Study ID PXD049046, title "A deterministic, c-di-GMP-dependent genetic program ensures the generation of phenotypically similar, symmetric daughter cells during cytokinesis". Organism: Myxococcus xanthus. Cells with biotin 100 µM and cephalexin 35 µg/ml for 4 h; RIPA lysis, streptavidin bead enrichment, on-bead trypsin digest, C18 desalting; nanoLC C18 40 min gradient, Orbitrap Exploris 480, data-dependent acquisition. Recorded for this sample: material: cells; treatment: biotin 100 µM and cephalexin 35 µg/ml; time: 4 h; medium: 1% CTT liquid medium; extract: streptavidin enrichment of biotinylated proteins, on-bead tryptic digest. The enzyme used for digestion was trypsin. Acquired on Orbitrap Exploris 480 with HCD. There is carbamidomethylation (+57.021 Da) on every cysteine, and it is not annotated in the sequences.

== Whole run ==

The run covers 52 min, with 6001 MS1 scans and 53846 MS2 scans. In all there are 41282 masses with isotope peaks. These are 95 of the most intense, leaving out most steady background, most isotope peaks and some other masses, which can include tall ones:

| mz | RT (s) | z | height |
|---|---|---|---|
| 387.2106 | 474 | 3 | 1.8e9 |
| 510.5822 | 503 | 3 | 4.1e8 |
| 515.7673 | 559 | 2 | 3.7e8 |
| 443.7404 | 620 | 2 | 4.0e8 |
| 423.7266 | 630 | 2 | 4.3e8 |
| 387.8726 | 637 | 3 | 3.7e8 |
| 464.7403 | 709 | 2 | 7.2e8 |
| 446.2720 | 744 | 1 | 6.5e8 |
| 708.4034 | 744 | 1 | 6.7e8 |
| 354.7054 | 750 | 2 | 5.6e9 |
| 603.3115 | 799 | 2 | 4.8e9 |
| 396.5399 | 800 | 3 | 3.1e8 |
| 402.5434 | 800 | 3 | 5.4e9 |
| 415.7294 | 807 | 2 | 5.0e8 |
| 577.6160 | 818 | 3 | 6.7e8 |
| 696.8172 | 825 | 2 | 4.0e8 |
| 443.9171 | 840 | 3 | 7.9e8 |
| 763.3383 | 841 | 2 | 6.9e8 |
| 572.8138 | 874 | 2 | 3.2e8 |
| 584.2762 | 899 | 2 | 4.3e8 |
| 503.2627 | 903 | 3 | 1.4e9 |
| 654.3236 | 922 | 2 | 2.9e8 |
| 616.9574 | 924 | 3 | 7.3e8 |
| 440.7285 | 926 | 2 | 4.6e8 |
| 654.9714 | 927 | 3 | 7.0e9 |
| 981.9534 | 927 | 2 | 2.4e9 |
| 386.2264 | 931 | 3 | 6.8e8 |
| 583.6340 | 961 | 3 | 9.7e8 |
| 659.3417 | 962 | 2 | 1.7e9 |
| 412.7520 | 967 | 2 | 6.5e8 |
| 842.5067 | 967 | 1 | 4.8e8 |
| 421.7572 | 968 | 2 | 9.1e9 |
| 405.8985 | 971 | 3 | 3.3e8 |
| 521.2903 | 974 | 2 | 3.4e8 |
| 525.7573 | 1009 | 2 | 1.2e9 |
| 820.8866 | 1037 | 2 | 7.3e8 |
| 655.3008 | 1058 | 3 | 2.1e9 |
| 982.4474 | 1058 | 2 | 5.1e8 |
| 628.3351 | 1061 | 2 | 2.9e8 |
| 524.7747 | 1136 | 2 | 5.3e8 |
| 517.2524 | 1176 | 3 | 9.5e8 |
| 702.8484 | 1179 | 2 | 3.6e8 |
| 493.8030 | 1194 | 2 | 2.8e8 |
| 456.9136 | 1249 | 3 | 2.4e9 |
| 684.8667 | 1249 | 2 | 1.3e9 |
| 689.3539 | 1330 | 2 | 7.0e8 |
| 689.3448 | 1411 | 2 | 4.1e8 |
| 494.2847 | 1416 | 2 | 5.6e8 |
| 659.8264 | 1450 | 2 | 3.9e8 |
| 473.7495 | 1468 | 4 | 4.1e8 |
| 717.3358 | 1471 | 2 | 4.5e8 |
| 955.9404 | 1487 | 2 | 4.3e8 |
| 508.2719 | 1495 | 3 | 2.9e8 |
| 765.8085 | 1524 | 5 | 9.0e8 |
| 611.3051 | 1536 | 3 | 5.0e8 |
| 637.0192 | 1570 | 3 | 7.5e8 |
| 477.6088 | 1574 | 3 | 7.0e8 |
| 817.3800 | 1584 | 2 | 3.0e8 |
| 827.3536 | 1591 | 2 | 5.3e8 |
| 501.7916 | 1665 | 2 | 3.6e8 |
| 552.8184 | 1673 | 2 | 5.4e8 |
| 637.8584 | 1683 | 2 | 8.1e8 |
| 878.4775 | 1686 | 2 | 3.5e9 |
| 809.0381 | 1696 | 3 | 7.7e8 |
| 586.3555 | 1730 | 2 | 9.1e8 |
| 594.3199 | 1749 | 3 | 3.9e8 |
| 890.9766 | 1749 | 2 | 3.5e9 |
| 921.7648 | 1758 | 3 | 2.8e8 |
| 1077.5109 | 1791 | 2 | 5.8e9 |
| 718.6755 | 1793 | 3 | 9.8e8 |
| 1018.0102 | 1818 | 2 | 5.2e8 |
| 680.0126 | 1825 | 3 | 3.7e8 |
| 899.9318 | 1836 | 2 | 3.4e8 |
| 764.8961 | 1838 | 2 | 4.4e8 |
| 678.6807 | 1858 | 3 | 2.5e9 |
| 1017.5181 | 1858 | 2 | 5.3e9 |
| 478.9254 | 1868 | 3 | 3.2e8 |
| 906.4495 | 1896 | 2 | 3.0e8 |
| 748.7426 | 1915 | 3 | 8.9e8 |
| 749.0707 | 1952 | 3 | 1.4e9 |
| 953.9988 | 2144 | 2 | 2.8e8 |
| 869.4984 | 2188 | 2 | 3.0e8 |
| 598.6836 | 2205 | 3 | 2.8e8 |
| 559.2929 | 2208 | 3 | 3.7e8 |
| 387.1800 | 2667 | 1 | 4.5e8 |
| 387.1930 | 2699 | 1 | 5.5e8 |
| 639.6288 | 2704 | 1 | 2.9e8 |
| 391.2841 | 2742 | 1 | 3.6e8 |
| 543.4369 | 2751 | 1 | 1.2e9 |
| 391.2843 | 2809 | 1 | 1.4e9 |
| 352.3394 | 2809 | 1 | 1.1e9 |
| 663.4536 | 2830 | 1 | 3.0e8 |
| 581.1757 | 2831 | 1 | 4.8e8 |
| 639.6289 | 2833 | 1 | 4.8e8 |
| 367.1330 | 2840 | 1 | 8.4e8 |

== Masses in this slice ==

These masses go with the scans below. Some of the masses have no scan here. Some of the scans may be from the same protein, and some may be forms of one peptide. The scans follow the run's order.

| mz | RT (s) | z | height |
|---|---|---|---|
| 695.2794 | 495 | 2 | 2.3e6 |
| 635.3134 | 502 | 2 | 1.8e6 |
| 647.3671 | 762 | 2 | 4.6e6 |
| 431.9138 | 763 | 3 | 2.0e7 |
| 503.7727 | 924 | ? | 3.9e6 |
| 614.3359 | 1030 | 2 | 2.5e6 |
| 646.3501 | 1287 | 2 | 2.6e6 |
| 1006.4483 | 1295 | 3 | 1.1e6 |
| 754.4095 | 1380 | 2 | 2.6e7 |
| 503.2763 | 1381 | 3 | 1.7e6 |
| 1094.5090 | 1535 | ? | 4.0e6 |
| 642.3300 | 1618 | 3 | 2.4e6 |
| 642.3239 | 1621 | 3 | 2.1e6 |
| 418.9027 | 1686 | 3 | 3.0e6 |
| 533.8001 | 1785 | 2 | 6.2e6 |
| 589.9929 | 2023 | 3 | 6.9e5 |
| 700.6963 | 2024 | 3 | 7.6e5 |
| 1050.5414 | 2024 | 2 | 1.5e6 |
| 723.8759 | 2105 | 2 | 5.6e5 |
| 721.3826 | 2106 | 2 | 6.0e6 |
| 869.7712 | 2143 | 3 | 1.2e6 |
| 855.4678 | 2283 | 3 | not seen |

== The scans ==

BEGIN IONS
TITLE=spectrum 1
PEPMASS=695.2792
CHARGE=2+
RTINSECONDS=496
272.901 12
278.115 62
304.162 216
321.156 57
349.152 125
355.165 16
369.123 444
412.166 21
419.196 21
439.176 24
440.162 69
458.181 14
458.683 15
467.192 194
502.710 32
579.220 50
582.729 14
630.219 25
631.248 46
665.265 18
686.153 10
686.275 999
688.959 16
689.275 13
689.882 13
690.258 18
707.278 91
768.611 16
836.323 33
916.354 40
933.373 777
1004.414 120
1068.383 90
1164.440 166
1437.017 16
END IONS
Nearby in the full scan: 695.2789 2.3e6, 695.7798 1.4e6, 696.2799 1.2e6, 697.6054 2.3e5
Candidate: QPCAPEQCDER
Est. probability: 99%
Interpreted peaks: 304.16 is y2 | 369.12 is b3-17 | 419.20 is y3 | 439.18 is b4-18 | 440.16 is b4-17 | 458.18 is y7-18^2+ | 458.68 is y7-17^2+ | 467.19 is y7^2+ | 502.71 is y8^2+ | 579.22 is y4 | 582.73 is y9^2+ | 630.22 is internal PEQCD | 631.25 is y10^2+ | 665.27 is b6-18 | 686.28 is precursor-18^2+ | 689.28 is y5-18 | 690.26 is y5-17 | 707.28 is y5 | 836.32 is y6 | 916.35 is y7-17 | 933.37 is y7 | 1004.41 is y8 | 1068.38 is b9-18 | 1164.44 is y9

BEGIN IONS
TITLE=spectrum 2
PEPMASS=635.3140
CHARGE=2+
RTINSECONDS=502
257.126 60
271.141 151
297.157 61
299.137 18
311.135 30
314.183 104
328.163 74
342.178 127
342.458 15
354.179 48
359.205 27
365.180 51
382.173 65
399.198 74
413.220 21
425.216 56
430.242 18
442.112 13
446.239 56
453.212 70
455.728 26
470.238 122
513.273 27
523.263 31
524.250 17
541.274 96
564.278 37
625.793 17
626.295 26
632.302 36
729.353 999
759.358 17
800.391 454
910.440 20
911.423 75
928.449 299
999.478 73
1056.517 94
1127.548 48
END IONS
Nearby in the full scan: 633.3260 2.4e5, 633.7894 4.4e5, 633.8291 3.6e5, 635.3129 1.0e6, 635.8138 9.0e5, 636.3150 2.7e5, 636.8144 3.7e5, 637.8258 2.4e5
Candidate: AAAGAQAPGEAEAR
Est. probability: 99%
Interpreted peaks: 257.13 is internal GAQ | 271.14 is b4 | 297.16 is internal QAP | 314.18 is a5 | 328.16 is internal AGAQ | 342.18 is b5 | 354.18 is internal QAPG | 365.18 is y7^2+ | 446.24 is y4 | 453.21 is b6-17 | 455.73 is y9-18^2+ | 470.24 is b6 | 523.26 is b7-18 | 524.25 is b7-17 | 541.27 is b7 | 564.28 is y12^2+ | 632.30 is y6 | 729.35 is y7 | 800.39 is y8 | 910.44 is y9-18 | 911.42 is y9-17 | 928.45 is y9 | 1056.52 is y11 | 1127.55 is y12

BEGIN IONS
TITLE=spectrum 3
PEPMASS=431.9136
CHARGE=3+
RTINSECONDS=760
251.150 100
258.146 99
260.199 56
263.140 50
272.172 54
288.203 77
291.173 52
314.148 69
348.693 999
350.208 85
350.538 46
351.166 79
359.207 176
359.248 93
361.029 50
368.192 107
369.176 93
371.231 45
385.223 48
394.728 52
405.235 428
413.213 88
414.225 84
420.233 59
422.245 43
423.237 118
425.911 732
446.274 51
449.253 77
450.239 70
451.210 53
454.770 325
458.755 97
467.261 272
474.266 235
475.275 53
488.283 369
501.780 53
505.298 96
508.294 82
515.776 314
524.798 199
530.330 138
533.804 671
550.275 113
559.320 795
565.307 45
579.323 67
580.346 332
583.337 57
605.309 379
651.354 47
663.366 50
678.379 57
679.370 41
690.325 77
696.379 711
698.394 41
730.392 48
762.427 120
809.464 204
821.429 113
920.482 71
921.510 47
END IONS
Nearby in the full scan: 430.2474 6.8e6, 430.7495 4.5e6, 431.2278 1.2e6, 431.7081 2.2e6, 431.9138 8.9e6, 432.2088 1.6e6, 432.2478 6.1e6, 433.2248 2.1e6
Candidate: QVGTVIHAGANVK
Est. probability: 99%
Interpreted peaks: 251.15 is internal IH | 258.15 is internal VGT | 314.15 is internal AGAN | 348.69 is y7^2+ | 359.21 is b7-18^2+ | 368.19 is b4-18 | 369.18 is b4-17 | 371.23 is internal GTVI | 394.73 is b8-18^2+ | 405.24 is y8^2+ | 423.24 is b9-18^2+ | 425.91 is precursor-18^3+ | 454.77 is y9^2+ | 458.76 is b10-18^2+ | 467.26 is b5-18 | 488.28 is y5 | 505.30 is y10^2+ | 515.78 is b11-18^2+ | 524.80 is y11-18^2+ | 533.80 is y11^2+ | 559.32 is y6 | 565.31 is b12-18^2+ | 580.35 is b6-18 | 583.34 is y12^2+ | 696.38 is y7 | 809.46 is y8

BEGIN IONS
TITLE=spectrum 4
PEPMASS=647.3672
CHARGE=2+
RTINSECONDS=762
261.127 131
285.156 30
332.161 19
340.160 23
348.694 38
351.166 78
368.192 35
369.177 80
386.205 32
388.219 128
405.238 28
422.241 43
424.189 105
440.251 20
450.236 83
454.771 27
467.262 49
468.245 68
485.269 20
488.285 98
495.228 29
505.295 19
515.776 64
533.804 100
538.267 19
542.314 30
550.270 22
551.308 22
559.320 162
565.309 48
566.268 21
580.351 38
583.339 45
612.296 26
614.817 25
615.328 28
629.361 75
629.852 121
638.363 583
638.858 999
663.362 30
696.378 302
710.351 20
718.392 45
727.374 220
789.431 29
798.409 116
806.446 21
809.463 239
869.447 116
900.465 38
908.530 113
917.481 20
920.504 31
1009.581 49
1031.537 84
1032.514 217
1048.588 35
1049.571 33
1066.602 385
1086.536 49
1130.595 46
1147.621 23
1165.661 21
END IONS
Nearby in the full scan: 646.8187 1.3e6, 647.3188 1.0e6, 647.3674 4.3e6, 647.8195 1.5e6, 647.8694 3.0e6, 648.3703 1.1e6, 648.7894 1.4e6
Same neutral mass as scan 3, in a different charge state and at about the same time. Recurring here: scan 3's y7, y7^2+, y8, y8^2+, y9^2+, y10^2+, y11^2+ and y12^2+.
Candidate: QVGTVIHAGANVK
Est. probability: 99%
Interpreted peaks: 285.16 is b3 | 348.69 is y7^2+ | 368.19 is b4-18 | 369.18 is b4-17 | 386.21 is b4 | 405.24 is y8^2+ | 454.77 is y9^2+ | 467.26 is b5-18 | 468.25 is b5-17 | 485.27 is b5 | 488.29 is y5 | 505.30 is y10^2+ | 515.78 is b11-18^2+ | 533.80 is y11^2+ | 559.32 is y6 | 565.31 is b12-18^2+ | 580.35 is b6-18 | 583.34 is y12^2+ | 638.36 is precursor-18^2+ | 638.86 is precursor-17^2+ | 696.38 is y7 | 718.39 is b7-17 | 789.43 is b8-17 | 806.45 is b8 | 809.46 is y8 | 908.53 is y9 | 917.48 is b10-17 | 1009.58 is y10 | 1031.54 is b11-17 | 1048.59 is y11-18 | 1049.57 is y11-17 | 1066.60 is y11 | 1130.60 is b12-17 | 1147.62 is b12 | 1165.66 is y12
Looks chimeric with: M[+15.9949]IYAAPNQPGSK [z=2] - 261.13 is b2 | 388.22 is y4 | 424.19 is b3 | 495.23 is b4 | 566.27 is b5 | 727.37 is y7 | 798.41 is y8 | 869.45 is y9 | 1032.51 is y10

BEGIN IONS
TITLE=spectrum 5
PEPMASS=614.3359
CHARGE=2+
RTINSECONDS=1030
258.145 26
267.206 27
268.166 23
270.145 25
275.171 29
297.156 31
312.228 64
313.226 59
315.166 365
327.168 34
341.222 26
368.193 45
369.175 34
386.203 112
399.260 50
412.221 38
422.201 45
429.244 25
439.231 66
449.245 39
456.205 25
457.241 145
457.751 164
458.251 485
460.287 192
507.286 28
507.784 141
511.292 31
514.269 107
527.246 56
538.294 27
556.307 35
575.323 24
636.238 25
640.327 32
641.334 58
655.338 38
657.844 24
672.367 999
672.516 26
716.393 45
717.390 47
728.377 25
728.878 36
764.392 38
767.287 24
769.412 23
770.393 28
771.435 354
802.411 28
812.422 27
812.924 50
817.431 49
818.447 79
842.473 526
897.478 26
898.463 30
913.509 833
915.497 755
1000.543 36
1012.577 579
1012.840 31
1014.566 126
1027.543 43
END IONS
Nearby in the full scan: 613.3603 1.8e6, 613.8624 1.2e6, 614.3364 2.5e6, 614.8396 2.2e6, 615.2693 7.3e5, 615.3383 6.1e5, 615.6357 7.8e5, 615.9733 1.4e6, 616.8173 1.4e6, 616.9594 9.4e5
Candidate: SQVAAVPDTLAR
Est. probability: 99%
Interpreted peaks: 268.17 is internal AVP | 297.16 is b3-18 | 315.17 is b3 | 368.19 is b4-18 | 369.18 is b4-17 | 386.20 is b4 | 429.24 is a5 | 439.23 is b5-18 | 457.24 is b5 | 460.29 is y4 | 538.29 is b6-18 | 556.31 is b6 | 655.34 is y6-17 | 672.37 is y6 | 771.44 is y7 | 842.47 is y8 | 913.51 is y9 | 1012.58 is y10

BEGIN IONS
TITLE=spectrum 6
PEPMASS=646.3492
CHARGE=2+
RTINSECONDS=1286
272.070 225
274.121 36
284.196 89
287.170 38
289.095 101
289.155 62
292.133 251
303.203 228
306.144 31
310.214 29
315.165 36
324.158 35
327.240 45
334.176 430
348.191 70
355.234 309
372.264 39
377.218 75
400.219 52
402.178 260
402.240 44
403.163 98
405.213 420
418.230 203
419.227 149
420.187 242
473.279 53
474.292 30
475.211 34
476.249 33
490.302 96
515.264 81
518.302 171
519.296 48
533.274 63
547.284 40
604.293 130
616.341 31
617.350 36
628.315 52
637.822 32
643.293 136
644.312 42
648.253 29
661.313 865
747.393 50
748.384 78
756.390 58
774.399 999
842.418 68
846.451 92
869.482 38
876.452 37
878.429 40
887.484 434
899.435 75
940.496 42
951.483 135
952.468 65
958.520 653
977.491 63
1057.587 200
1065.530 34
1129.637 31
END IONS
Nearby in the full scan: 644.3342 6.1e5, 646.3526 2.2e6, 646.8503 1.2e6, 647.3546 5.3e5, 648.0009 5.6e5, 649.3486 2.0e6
Candidate: YAVAIIGGEN[+0.9840]GVK
Est. probability: 99%
Interpreted peaks: 284.20 is internal VAI | 303.20 is y3 | 334.18 is b3 | 355.23 is internal AVAI | 377.22 is a4 | 400.22 is y4-18 | 405.21 is b4 | 418.23 is y4 | 490.30 is a5 | 518.30 is b5 | 604.29 is y6 | 661.31 is y7 | 756.39 is y8-18 | 774.40 is y8 | 887.48 is y9 | 958.52 is y10 | 1057.59 is y11

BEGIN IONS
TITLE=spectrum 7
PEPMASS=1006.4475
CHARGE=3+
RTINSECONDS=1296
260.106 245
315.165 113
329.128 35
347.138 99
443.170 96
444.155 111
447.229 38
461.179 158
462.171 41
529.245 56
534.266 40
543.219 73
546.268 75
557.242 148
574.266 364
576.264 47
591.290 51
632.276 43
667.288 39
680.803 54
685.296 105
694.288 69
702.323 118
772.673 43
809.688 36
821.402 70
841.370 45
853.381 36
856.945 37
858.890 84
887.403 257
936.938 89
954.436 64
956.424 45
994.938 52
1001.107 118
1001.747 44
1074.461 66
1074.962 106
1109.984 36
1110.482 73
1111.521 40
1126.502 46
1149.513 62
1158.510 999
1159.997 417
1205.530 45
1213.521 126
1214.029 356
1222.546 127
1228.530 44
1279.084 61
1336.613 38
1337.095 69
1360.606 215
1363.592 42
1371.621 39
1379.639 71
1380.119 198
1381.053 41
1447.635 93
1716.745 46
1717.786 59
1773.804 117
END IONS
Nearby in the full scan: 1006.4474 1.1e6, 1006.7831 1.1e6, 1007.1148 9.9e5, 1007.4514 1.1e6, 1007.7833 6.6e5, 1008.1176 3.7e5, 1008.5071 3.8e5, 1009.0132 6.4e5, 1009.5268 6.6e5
Candidate: CVSNIQPACDVGPTASPHGDLFCSSQGR
Est. probability: 99%
Interpreted peaks: 260.11 is b2 | 315.17 is internal SNI | 329.13 is b3-18 | 347.14 is b3 | 443.17 is b4-18 | 444.16 is b4-17 | 447.23 is y4 | 461.18 is b4 | 534.27 is y5 | 546.27 is a5 | 557.24 is b5-17 | 574.27 is b5 | 591.29 is internal PTASPH | 632.28 is y11^2+ | 680.80 is y12^2+ | 685.30 is b6-17 | 694.29 is y6 | 702.32 is b6 | 841.37 is y7 | 853.38 is b8-17 | 858.89 is y16^2+ | 887.40 is y17^2+ | 936.94 is y18^2+ | 954.44 is y8 | 1074.46 is y20^2+ | 1074.96 is y20^2+ M+1 | 1109.98 is y21^2+ | 1110.48 is y21^2+ M+1 | 1126.50 is y10 | 1149.51 is y22-18^2+ | 1158.51 is y22^2+ | 1213.52 is y23-18^2+ | 1214.03 is y23-17^2+ | 1222.55 is y23^2+ | 1279.08 is y24^2+ | 1360.61 is y12 | 1379.64 is y26^2+ | 1447.64 is y13 | 1716.75 is y16 | 1773.80 is y17

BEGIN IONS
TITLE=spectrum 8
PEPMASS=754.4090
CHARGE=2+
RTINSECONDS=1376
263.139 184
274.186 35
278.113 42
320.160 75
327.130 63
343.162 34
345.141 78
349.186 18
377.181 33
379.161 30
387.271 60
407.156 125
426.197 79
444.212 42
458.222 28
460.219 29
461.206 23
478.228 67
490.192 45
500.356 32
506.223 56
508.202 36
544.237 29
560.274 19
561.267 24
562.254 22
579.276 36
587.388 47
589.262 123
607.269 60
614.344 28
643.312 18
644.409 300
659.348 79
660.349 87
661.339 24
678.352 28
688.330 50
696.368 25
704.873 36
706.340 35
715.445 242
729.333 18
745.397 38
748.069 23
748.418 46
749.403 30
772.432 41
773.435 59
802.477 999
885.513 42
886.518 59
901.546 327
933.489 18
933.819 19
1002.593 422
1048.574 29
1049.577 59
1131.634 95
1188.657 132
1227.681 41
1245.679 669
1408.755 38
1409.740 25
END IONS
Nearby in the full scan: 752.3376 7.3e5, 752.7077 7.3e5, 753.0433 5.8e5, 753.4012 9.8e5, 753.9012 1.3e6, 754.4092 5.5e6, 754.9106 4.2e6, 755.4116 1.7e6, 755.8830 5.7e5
Candidate: VYGGETVSAGSILVR
Est. probability: 99%
Interpreted peaks: 263.14 is b2 | 274.19 is y2 | 278.11 is internal YGG | 320.16 is b3 | 345.14 is internal GGET | 349.19 is a4 | 377.18 is b4 | 387.27 is y3 | 407.16 is internal YGGE | 478.23 is a5 | 500.36 is y4 | 506.22 is b5 | 579.28 is a6 | 587.39 is y5 | 589.26 is b6-18 | 607.27 is b6 | 614.34 is y13-18^2+ | 644.41 is y6 | 688.33 is b7-18 | 696.37 is y14-17^2+ | 704.87 is y14^2+ | 706.34 is b7 | 715.45 is y7 | 745.40 is precursor-18^2+ | 802.48 is y8 | 901.55 is y9 | 1002.59 is y10 | 1131.63 is y11 | 1188.66 is y12 | 1245.68 is y13

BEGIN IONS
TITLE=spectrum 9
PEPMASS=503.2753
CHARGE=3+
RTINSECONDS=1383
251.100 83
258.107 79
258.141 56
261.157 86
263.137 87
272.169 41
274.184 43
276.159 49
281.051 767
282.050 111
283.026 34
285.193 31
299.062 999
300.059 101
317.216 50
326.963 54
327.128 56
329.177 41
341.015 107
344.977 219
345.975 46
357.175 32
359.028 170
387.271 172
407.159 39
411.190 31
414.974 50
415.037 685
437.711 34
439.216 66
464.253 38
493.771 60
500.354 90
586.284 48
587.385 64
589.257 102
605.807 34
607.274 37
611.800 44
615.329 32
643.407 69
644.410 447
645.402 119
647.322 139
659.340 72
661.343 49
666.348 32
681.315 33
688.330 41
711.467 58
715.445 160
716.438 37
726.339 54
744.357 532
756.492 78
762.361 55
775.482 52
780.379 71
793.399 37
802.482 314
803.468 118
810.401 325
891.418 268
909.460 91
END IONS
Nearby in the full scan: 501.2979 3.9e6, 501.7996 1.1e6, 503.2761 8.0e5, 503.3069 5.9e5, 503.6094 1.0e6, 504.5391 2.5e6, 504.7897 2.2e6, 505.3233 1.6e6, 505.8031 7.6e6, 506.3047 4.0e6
Same neutral mass as scan 8, in a different charge state and at about the same time. The peaks in common include scan 8's b6, y2, y3, y4, y5, y6, y7 and y8.
Candidate: VYGGETVSAGSILVR
Est. probability: 99%
Interpreted peaks: 263.14 is b2 | 274.18 is y2 | 285.19 is y5-18^2+ | 387.27 is y3 | 500.35 is y4 | 587.39 is y5 | 589.26 is b6-18 | 607.27 is b6 | 644.41 is y6 | 688.33 is b7-18 | 715.45 is y7 | 802.48 is y8

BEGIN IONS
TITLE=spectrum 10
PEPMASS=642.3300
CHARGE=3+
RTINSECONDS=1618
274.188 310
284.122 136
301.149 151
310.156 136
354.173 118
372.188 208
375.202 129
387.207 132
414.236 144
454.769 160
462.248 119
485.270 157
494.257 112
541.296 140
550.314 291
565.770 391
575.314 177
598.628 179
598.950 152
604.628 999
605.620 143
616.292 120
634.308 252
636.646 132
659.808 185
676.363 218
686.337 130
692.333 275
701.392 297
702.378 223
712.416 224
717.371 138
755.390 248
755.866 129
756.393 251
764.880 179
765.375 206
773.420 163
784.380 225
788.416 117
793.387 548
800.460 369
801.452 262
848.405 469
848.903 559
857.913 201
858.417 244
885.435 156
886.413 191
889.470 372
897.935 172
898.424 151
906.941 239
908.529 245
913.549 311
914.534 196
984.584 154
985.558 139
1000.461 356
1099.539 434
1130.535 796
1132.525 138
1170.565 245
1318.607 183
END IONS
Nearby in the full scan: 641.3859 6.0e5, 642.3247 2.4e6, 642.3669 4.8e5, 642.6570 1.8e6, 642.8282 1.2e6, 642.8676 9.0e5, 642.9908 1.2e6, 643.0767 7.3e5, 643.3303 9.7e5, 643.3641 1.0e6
Candidate: LPEGPISTPFGHTEWTR
Est. probability: 90%
Interpreted peaks: 284.12 is internal PEG | 462.25 is y3 | 494.26 is b5 | 565.77 is y9^2+ | 604.63 is y16^3+ | 616.29 is y10^2+ | 636.65 is precursor-17^3+ | 659.81 is y11^2+ | 676.36 is b7-18 | 692.33 is y5 | 755.87 is y13-18^2+ | 764.88 is y13^2+ | 765.38 is y13^2+ M+1 | 784.38 is y14-18^2+ | 793.39 is y14^2+ | 848.90 is y15-18^2+ | 857.91 is y15^2+ | 858.42 is y15^2+ M+1 | 886.41 is y7 | 897.94 is y16-17^2+ | 1130.54 is y9 | 1318.61 is y11

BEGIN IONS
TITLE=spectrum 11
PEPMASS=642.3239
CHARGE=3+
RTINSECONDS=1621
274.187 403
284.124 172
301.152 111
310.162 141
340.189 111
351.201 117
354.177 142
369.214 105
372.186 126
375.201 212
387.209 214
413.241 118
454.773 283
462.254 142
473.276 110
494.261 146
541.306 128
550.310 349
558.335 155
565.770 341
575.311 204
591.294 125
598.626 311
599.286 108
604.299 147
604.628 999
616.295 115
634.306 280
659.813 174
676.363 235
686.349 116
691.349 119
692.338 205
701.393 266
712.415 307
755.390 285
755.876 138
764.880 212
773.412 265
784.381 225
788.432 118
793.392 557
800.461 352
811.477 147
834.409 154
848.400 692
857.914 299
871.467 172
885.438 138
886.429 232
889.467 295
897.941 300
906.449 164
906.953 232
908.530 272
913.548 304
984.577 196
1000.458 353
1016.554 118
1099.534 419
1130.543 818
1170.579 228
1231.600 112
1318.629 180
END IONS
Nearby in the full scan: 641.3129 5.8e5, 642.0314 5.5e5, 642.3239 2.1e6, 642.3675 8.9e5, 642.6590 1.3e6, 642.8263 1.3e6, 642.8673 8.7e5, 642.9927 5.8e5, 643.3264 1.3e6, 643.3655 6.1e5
Same precursor as scan 10 and at about the same time. Recurring here: scan 10's y9^2+, y10^2+, y11, y11^2+, y13^2+, y14^2+, y15^2+ and y16^3+.
Candidate: LPEGPISTPFGHTEWTR
Est. probability: 99%
Interpreted peaks: 284.12 is internal PEG | 340.19 is b3 | 462.25 is y3 | 494.26 is b5 | 565.77 is y9^2+ | 591.29 is y4 | 604.63 is y16^3+ | 616.30 is y10^2+ | 659.81 is y11^2+ | 676.36 is b7-18 | 692.34 is y5 | 755.88 is y13-18^2+ | 764.88 is y13^2+ | 784.38 is y14-18^2+ | 793.39 is y14^2+ | 857.91 is y15^2+ | 886.43 is y7 | 897.94 is y16-17^2+ | 906.45 is y16^2+ | 906.95 is y16^2+ M+1 | 1130.54 is y9 | 1231.60 is y10 | 1318.63 is y11
Looks chimeric with: SAAAALVEVAVQR [z=2] - 301.15 is b4 | 701.39 is y6 | 800.46 is y7 | 913.55 is y8

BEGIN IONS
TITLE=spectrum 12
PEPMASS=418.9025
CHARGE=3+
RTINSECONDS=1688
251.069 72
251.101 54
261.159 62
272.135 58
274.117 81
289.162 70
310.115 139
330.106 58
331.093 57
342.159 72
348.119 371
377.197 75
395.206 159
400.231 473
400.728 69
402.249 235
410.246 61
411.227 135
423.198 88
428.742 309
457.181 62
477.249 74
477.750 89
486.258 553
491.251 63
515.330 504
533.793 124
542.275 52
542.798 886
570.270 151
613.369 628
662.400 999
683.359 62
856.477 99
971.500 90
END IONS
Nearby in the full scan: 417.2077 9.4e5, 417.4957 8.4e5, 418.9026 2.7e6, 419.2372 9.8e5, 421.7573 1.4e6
Candidate: GILDGHFILNR
Est. probability: 99%
Interpreted peaks: 261.16 is internal FI | 272.14 is y2-17 | 289.16 is y2 | 310.12 is internal DGH | 342.16 is internal GHF | 400.23 is y6^2+ | 402.25 is y3 | 423.20 is internal LDGH | 428.74 is y7^2+ | 457.18 is internal DGHF | 477.25 is y8-18^2+ | 477.75 is y8-17^2+ | 486.26 is y8^2+ | 515.33 is y4 | 533.79 is y9-18^2+ | 542.80 is y9^2+ | 662.40 is y5 | 856.48 is y7 | 971.50 is y8

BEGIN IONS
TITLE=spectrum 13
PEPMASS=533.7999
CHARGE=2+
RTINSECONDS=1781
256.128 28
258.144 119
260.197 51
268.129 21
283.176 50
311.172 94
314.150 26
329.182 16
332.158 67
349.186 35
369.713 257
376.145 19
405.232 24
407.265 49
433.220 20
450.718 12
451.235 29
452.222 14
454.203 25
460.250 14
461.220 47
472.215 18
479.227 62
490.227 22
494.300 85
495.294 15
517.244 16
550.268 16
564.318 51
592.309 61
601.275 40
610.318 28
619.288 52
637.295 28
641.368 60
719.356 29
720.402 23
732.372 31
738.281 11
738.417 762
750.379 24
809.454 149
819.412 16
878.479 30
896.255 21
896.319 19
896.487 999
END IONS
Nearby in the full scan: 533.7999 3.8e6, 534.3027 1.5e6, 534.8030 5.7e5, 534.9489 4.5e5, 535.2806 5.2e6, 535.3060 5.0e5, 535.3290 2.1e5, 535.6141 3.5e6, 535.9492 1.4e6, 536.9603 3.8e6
Candidate: AVSAPFSFLK
Est. probability: 99%
Interpreted peaks: 256.13 is internal SAP | 258.14 is b3 | 260.20 is y2 | 311.17 is b4-18 | 314.15 is internal PFS-18 | 329.18 is b4 | 332.16 is internal PFS | 369.71 is y6^2+ | 405.23 is y7^2+ | 407.27 is y3 | 479.23 is internal PFSF | 494.30 is y4 | 592.31 is internal PFSFL | 641.37 is y5 | 720.40 is y6-18 | 738.42 is y6 | 809.45 is y7 | 878.48 is y8-18 | 896.49 is y8

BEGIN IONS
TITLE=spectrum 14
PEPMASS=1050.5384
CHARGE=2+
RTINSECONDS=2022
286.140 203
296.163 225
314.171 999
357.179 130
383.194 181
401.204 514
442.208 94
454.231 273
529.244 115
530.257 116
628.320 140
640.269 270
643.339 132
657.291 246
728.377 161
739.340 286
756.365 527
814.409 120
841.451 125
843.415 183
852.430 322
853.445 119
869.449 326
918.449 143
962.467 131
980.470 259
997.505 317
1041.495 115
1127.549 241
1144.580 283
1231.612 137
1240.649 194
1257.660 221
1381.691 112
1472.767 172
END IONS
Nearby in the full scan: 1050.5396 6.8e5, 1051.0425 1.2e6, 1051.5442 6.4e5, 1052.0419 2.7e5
Candidate: NTAQNQVIQFLNTGVASPTP
Est. probability: 99%
Interpreted peaks: 286.14 is internal SPT | 296.16 is y3-18 | 314.17 is y3 | 357.18 is internal ASPT | 383.19 is y4-18 | 401.20 is y4 | 442.21 is internal AQNQ | 454.23 is y5-18 | 529.24 is b5 | 628.32 is y7 | 640.27 is b6-17 | 657.29 is b6 | 739.34 is b7-17 | 756.37 is b7 | 841.45 is a8 | 843.42 is y9 | 852.43 is b8-17 | 869.45 is b8 | 980.47 is b9-17 | 997.51 is b9 | 1127.55 is b10-17 | 1144.58 is b10 | 1231.61 is y12 | 1240.65 is b11-17 | 1257.66 is b11 | 1472.77 is b13

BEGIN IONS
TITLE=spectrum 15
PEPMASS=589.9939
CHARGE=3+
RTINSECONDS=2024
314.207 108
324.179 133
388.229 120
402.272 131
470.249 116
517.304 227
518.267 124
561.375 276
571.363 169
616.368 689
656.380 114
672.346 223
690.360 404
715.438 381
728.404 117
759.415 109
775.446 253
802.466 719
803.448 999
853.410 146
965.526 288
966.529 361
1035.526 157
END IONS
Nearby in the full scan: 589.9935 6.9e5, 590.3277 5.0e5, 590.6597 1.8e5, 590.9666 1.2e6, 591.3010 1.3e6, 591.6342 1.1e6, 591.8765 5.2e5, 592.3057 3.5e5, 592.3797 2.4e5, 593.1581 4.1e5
Candidate: LGRDFTLYSVVDGVVK
Est. probability: 90%
Interpreted peaks: 402.27 is y4 | 517.30 is y5 | 518.27 is b9-18^2+ | 616.37 is y6 | 672.35 is b6-18 | 690.36 is b6 | 715.44 is y7 | 775.45 is a7 | 802.47 is y8 | 803.45 is b7 | 965.53 is y9 | 1035.53 is b9-18

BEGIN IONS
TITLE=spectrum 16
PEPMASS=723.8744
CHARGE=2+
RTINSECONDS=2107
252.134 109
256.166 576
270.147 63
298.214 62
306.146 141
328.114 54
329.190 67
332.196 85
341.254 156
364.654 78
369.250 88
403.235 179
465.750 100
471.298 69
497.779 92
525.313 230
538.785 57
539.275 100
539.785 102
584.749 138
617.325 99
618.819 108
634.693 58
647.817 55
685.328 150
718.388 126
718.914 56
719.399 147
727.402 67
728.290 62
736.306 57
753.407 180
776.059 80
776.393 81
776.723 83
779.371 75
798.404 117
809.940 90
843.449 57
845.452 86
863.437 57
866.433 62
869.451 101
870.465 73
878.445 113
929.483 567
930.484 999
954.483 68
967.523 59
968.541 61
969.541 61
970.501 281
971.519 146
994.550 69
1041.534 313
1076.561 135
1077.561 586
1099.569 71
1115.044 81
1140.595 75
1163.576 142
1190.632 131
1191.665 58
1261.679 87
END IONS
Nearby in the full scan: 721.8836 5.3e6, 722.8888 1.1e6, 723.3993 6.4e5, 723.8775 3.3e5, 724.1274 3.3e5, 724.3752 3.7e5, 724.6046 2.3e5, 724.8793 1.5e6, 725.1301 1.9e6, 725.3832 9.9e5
Candidate: AAYVATAIAEYFR selected as M+1
Est. probability: 90%
Interpreted peaks: 306.15 is b3 | 685.33 is y5 | 798.40 is y6 | 869.45 is y7 | 970.50 is y8 | 1041.53 is y9 | 1140.60 is y10

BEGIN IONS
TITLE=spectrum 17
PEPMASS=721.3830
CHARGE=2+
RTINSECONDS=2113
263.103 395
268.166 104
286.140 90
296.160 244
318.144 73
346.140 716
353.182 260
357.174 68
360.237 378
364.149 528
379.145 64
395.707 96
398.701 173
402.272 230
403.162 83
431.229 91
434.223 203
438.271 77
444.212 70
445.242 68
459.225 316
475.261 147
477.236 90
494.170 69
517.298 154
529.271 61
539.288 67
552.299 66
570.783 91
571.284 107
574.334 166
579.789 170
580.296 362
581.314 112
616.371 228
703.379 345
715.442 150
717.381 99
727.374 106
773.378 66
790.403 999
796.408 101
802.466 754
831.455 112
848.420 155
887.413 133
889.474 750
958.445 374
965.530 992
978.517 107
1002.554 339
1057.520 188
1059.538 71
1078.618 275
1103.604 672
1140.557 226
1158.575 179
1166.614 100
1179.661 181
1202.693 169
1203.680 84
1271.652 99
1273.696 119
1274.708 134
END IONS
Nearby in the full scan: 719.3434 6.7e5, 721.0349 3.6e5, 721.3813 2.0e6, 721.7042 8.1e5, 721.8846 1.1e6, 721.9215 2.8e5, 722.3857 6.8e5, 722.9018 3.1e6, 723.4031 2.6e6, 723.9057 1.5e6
Against scan 15, the neutral mass is about 326.21 Da lighter. Shared peaks include that scan's y4, y5, y6, y7, y8 and y9. Shifted by that mass: scan 15's b6 to 364.15 (b3 here), b7 to 477.24 (b4 here).
Candidate: DFTLYSVVDGVVK
Est. probability: 99%
Interpreted peaks: 263.10 is b2 | 346.14 is b3-18 | 364.15 is b3 | 402.27 is y4 | 459.23 is b4-18 | 477.24 is b4 | 517.30 is y5 | 616.37 is y6 | 715.44 is y7 | 802.47 is y8 | 965.53 is y9 | 1078.62 is y10 | 1179.66 is y11

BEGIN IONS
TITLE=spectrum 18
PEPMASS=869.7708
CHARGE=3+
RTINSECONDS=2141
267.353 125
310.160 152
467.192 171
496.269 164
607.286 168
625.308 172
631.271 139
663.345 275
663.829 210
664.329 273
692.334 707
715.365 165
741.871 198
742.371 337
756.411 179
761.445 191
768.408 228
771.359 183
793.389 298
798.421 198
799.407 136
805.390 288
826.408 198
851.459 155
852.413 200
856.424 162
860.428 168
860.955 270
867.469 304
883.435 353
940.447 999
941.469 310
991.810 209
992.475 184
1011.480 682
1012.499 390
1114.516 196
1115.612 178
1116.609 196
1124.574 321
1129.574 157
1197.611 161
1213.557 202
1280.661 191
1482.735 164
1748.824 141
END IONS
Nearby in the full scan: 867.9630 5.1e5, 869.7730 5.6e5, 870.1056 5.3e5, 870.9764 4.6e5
Candidate: none found

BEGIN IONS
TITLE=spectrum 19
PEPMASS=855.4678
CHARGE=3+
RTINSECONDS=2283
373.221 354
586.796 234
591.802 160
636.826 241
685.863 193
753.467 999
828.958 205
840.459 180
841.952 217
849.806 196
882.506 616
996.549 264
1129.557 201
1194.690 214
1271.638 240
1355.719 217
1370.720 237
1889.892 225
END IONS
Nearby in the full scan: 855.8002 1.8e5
Candidate: ALGLRDDVSSWAVAQLEPLAVPTR
Est. probability: 90%
Interpreted peaks: 373.22 is y3 | 591.80 is b11-18^2+ | 685.86 is b13^2+ | 753.47 is y7 | 840.46 is b8 | 841.95 is b16^2+ | 849.81 is precursor-17^3+ | 882.51 is y8 | 1194.69 is y11 | 1271.64 is b12 | 1370.72 is b13

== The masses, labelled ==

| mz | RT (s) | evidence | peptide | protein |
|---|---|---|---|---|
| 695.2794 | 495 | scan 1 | QPCAPEQCDER | rfbC |
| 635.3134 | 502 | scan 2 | AAAGAQAPGEAEAR | rfbC |
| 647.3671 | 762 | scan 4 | QVGTVIHAGANVK | rpmA |
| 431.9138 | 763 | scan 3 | QVGTVIHAGANVK | rpmA |
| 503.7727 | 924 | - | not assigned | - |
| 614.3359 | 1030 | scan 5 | SQVAAVPDTLAR | Lipoprotein (Q1CWS1) |
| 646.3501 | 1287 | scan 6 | YAVAIIGGEN[+0.9840]GVK | Lipoprotein (Q1CWS1) |
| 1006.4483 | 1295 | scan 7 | CVSNIQPACDVGPTASPHGDLFCSSQGR | Lipoprotein (Q1CWS1) |
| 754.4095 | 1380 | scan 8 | VYGGETVSAGSILVR | rpmA |
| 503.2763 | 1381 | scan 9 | VYGGETVSAGSILVR | rpmA |
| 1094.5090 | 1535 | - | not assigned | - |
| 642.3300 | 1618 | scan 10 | LPEGPISTPFGHTEWTR | rfbC |
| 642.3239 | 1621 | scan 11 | LPEGPISTPFGHTEWTR | rfbC |
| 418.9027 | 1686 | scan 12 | GILDGHFILNR | sctN |
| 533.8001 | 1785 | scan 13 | AVSAPFSFLK | Fatty acid hydroxylase (A0AAF1D801) |
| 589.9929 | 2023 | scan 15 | LGRDFTLYSVVDGVVK | rpmA |
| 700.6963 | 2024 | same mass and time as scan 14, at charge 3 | NTAQNQVIQFLNTGVASPTP | Lipoprotein (Q1CWS1) |
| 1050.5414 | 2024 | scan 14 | NTAQNQVIQFLNTGVASPTP | Lipoprotein (Q1CWS1) |
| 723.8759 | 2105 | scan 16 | AAYVATAIAEYFR selected as M+1 | sctN |
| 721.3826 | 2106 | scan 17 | DFTLYSVVDGVVK | rpmA |
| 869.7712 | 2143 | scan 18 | not assigned | - |
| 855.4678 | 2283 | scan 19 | ALGLRDDVSSWAVAQLEPLAVPTR | rfbC |

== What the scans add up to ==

- Scans 1, 2, 10, 11 and 19: 4 peptides of O-antigen biosynthesis protein RfbC (rfbC, Q50864). These scans cover residues 36-46, 141-164, 214-227 and 719-735 of its 1275 residues.
- Scans 3, 4, 8, 9, 15 and 17: 4 peptides of Large ribosomal subunit protein bL27 (rpmA, Q1DC96). These scans cover residues 25-68 of its 91 residues.
- Scans 5, 6, 7 and 14: 4 peptides of Lipoprotein (MXAN_7039, Q1CWS1). These scans cover residues 174-186, 471-482, 702-729 and 996-1015 of its 1015 residues.
- Scans 12 and 16: 2 peptides of Type 3 secretion system ATPase (sctN, A0A4Y6BPI2). These scans cover residues 233-245 and 327-337 of its 437 residues.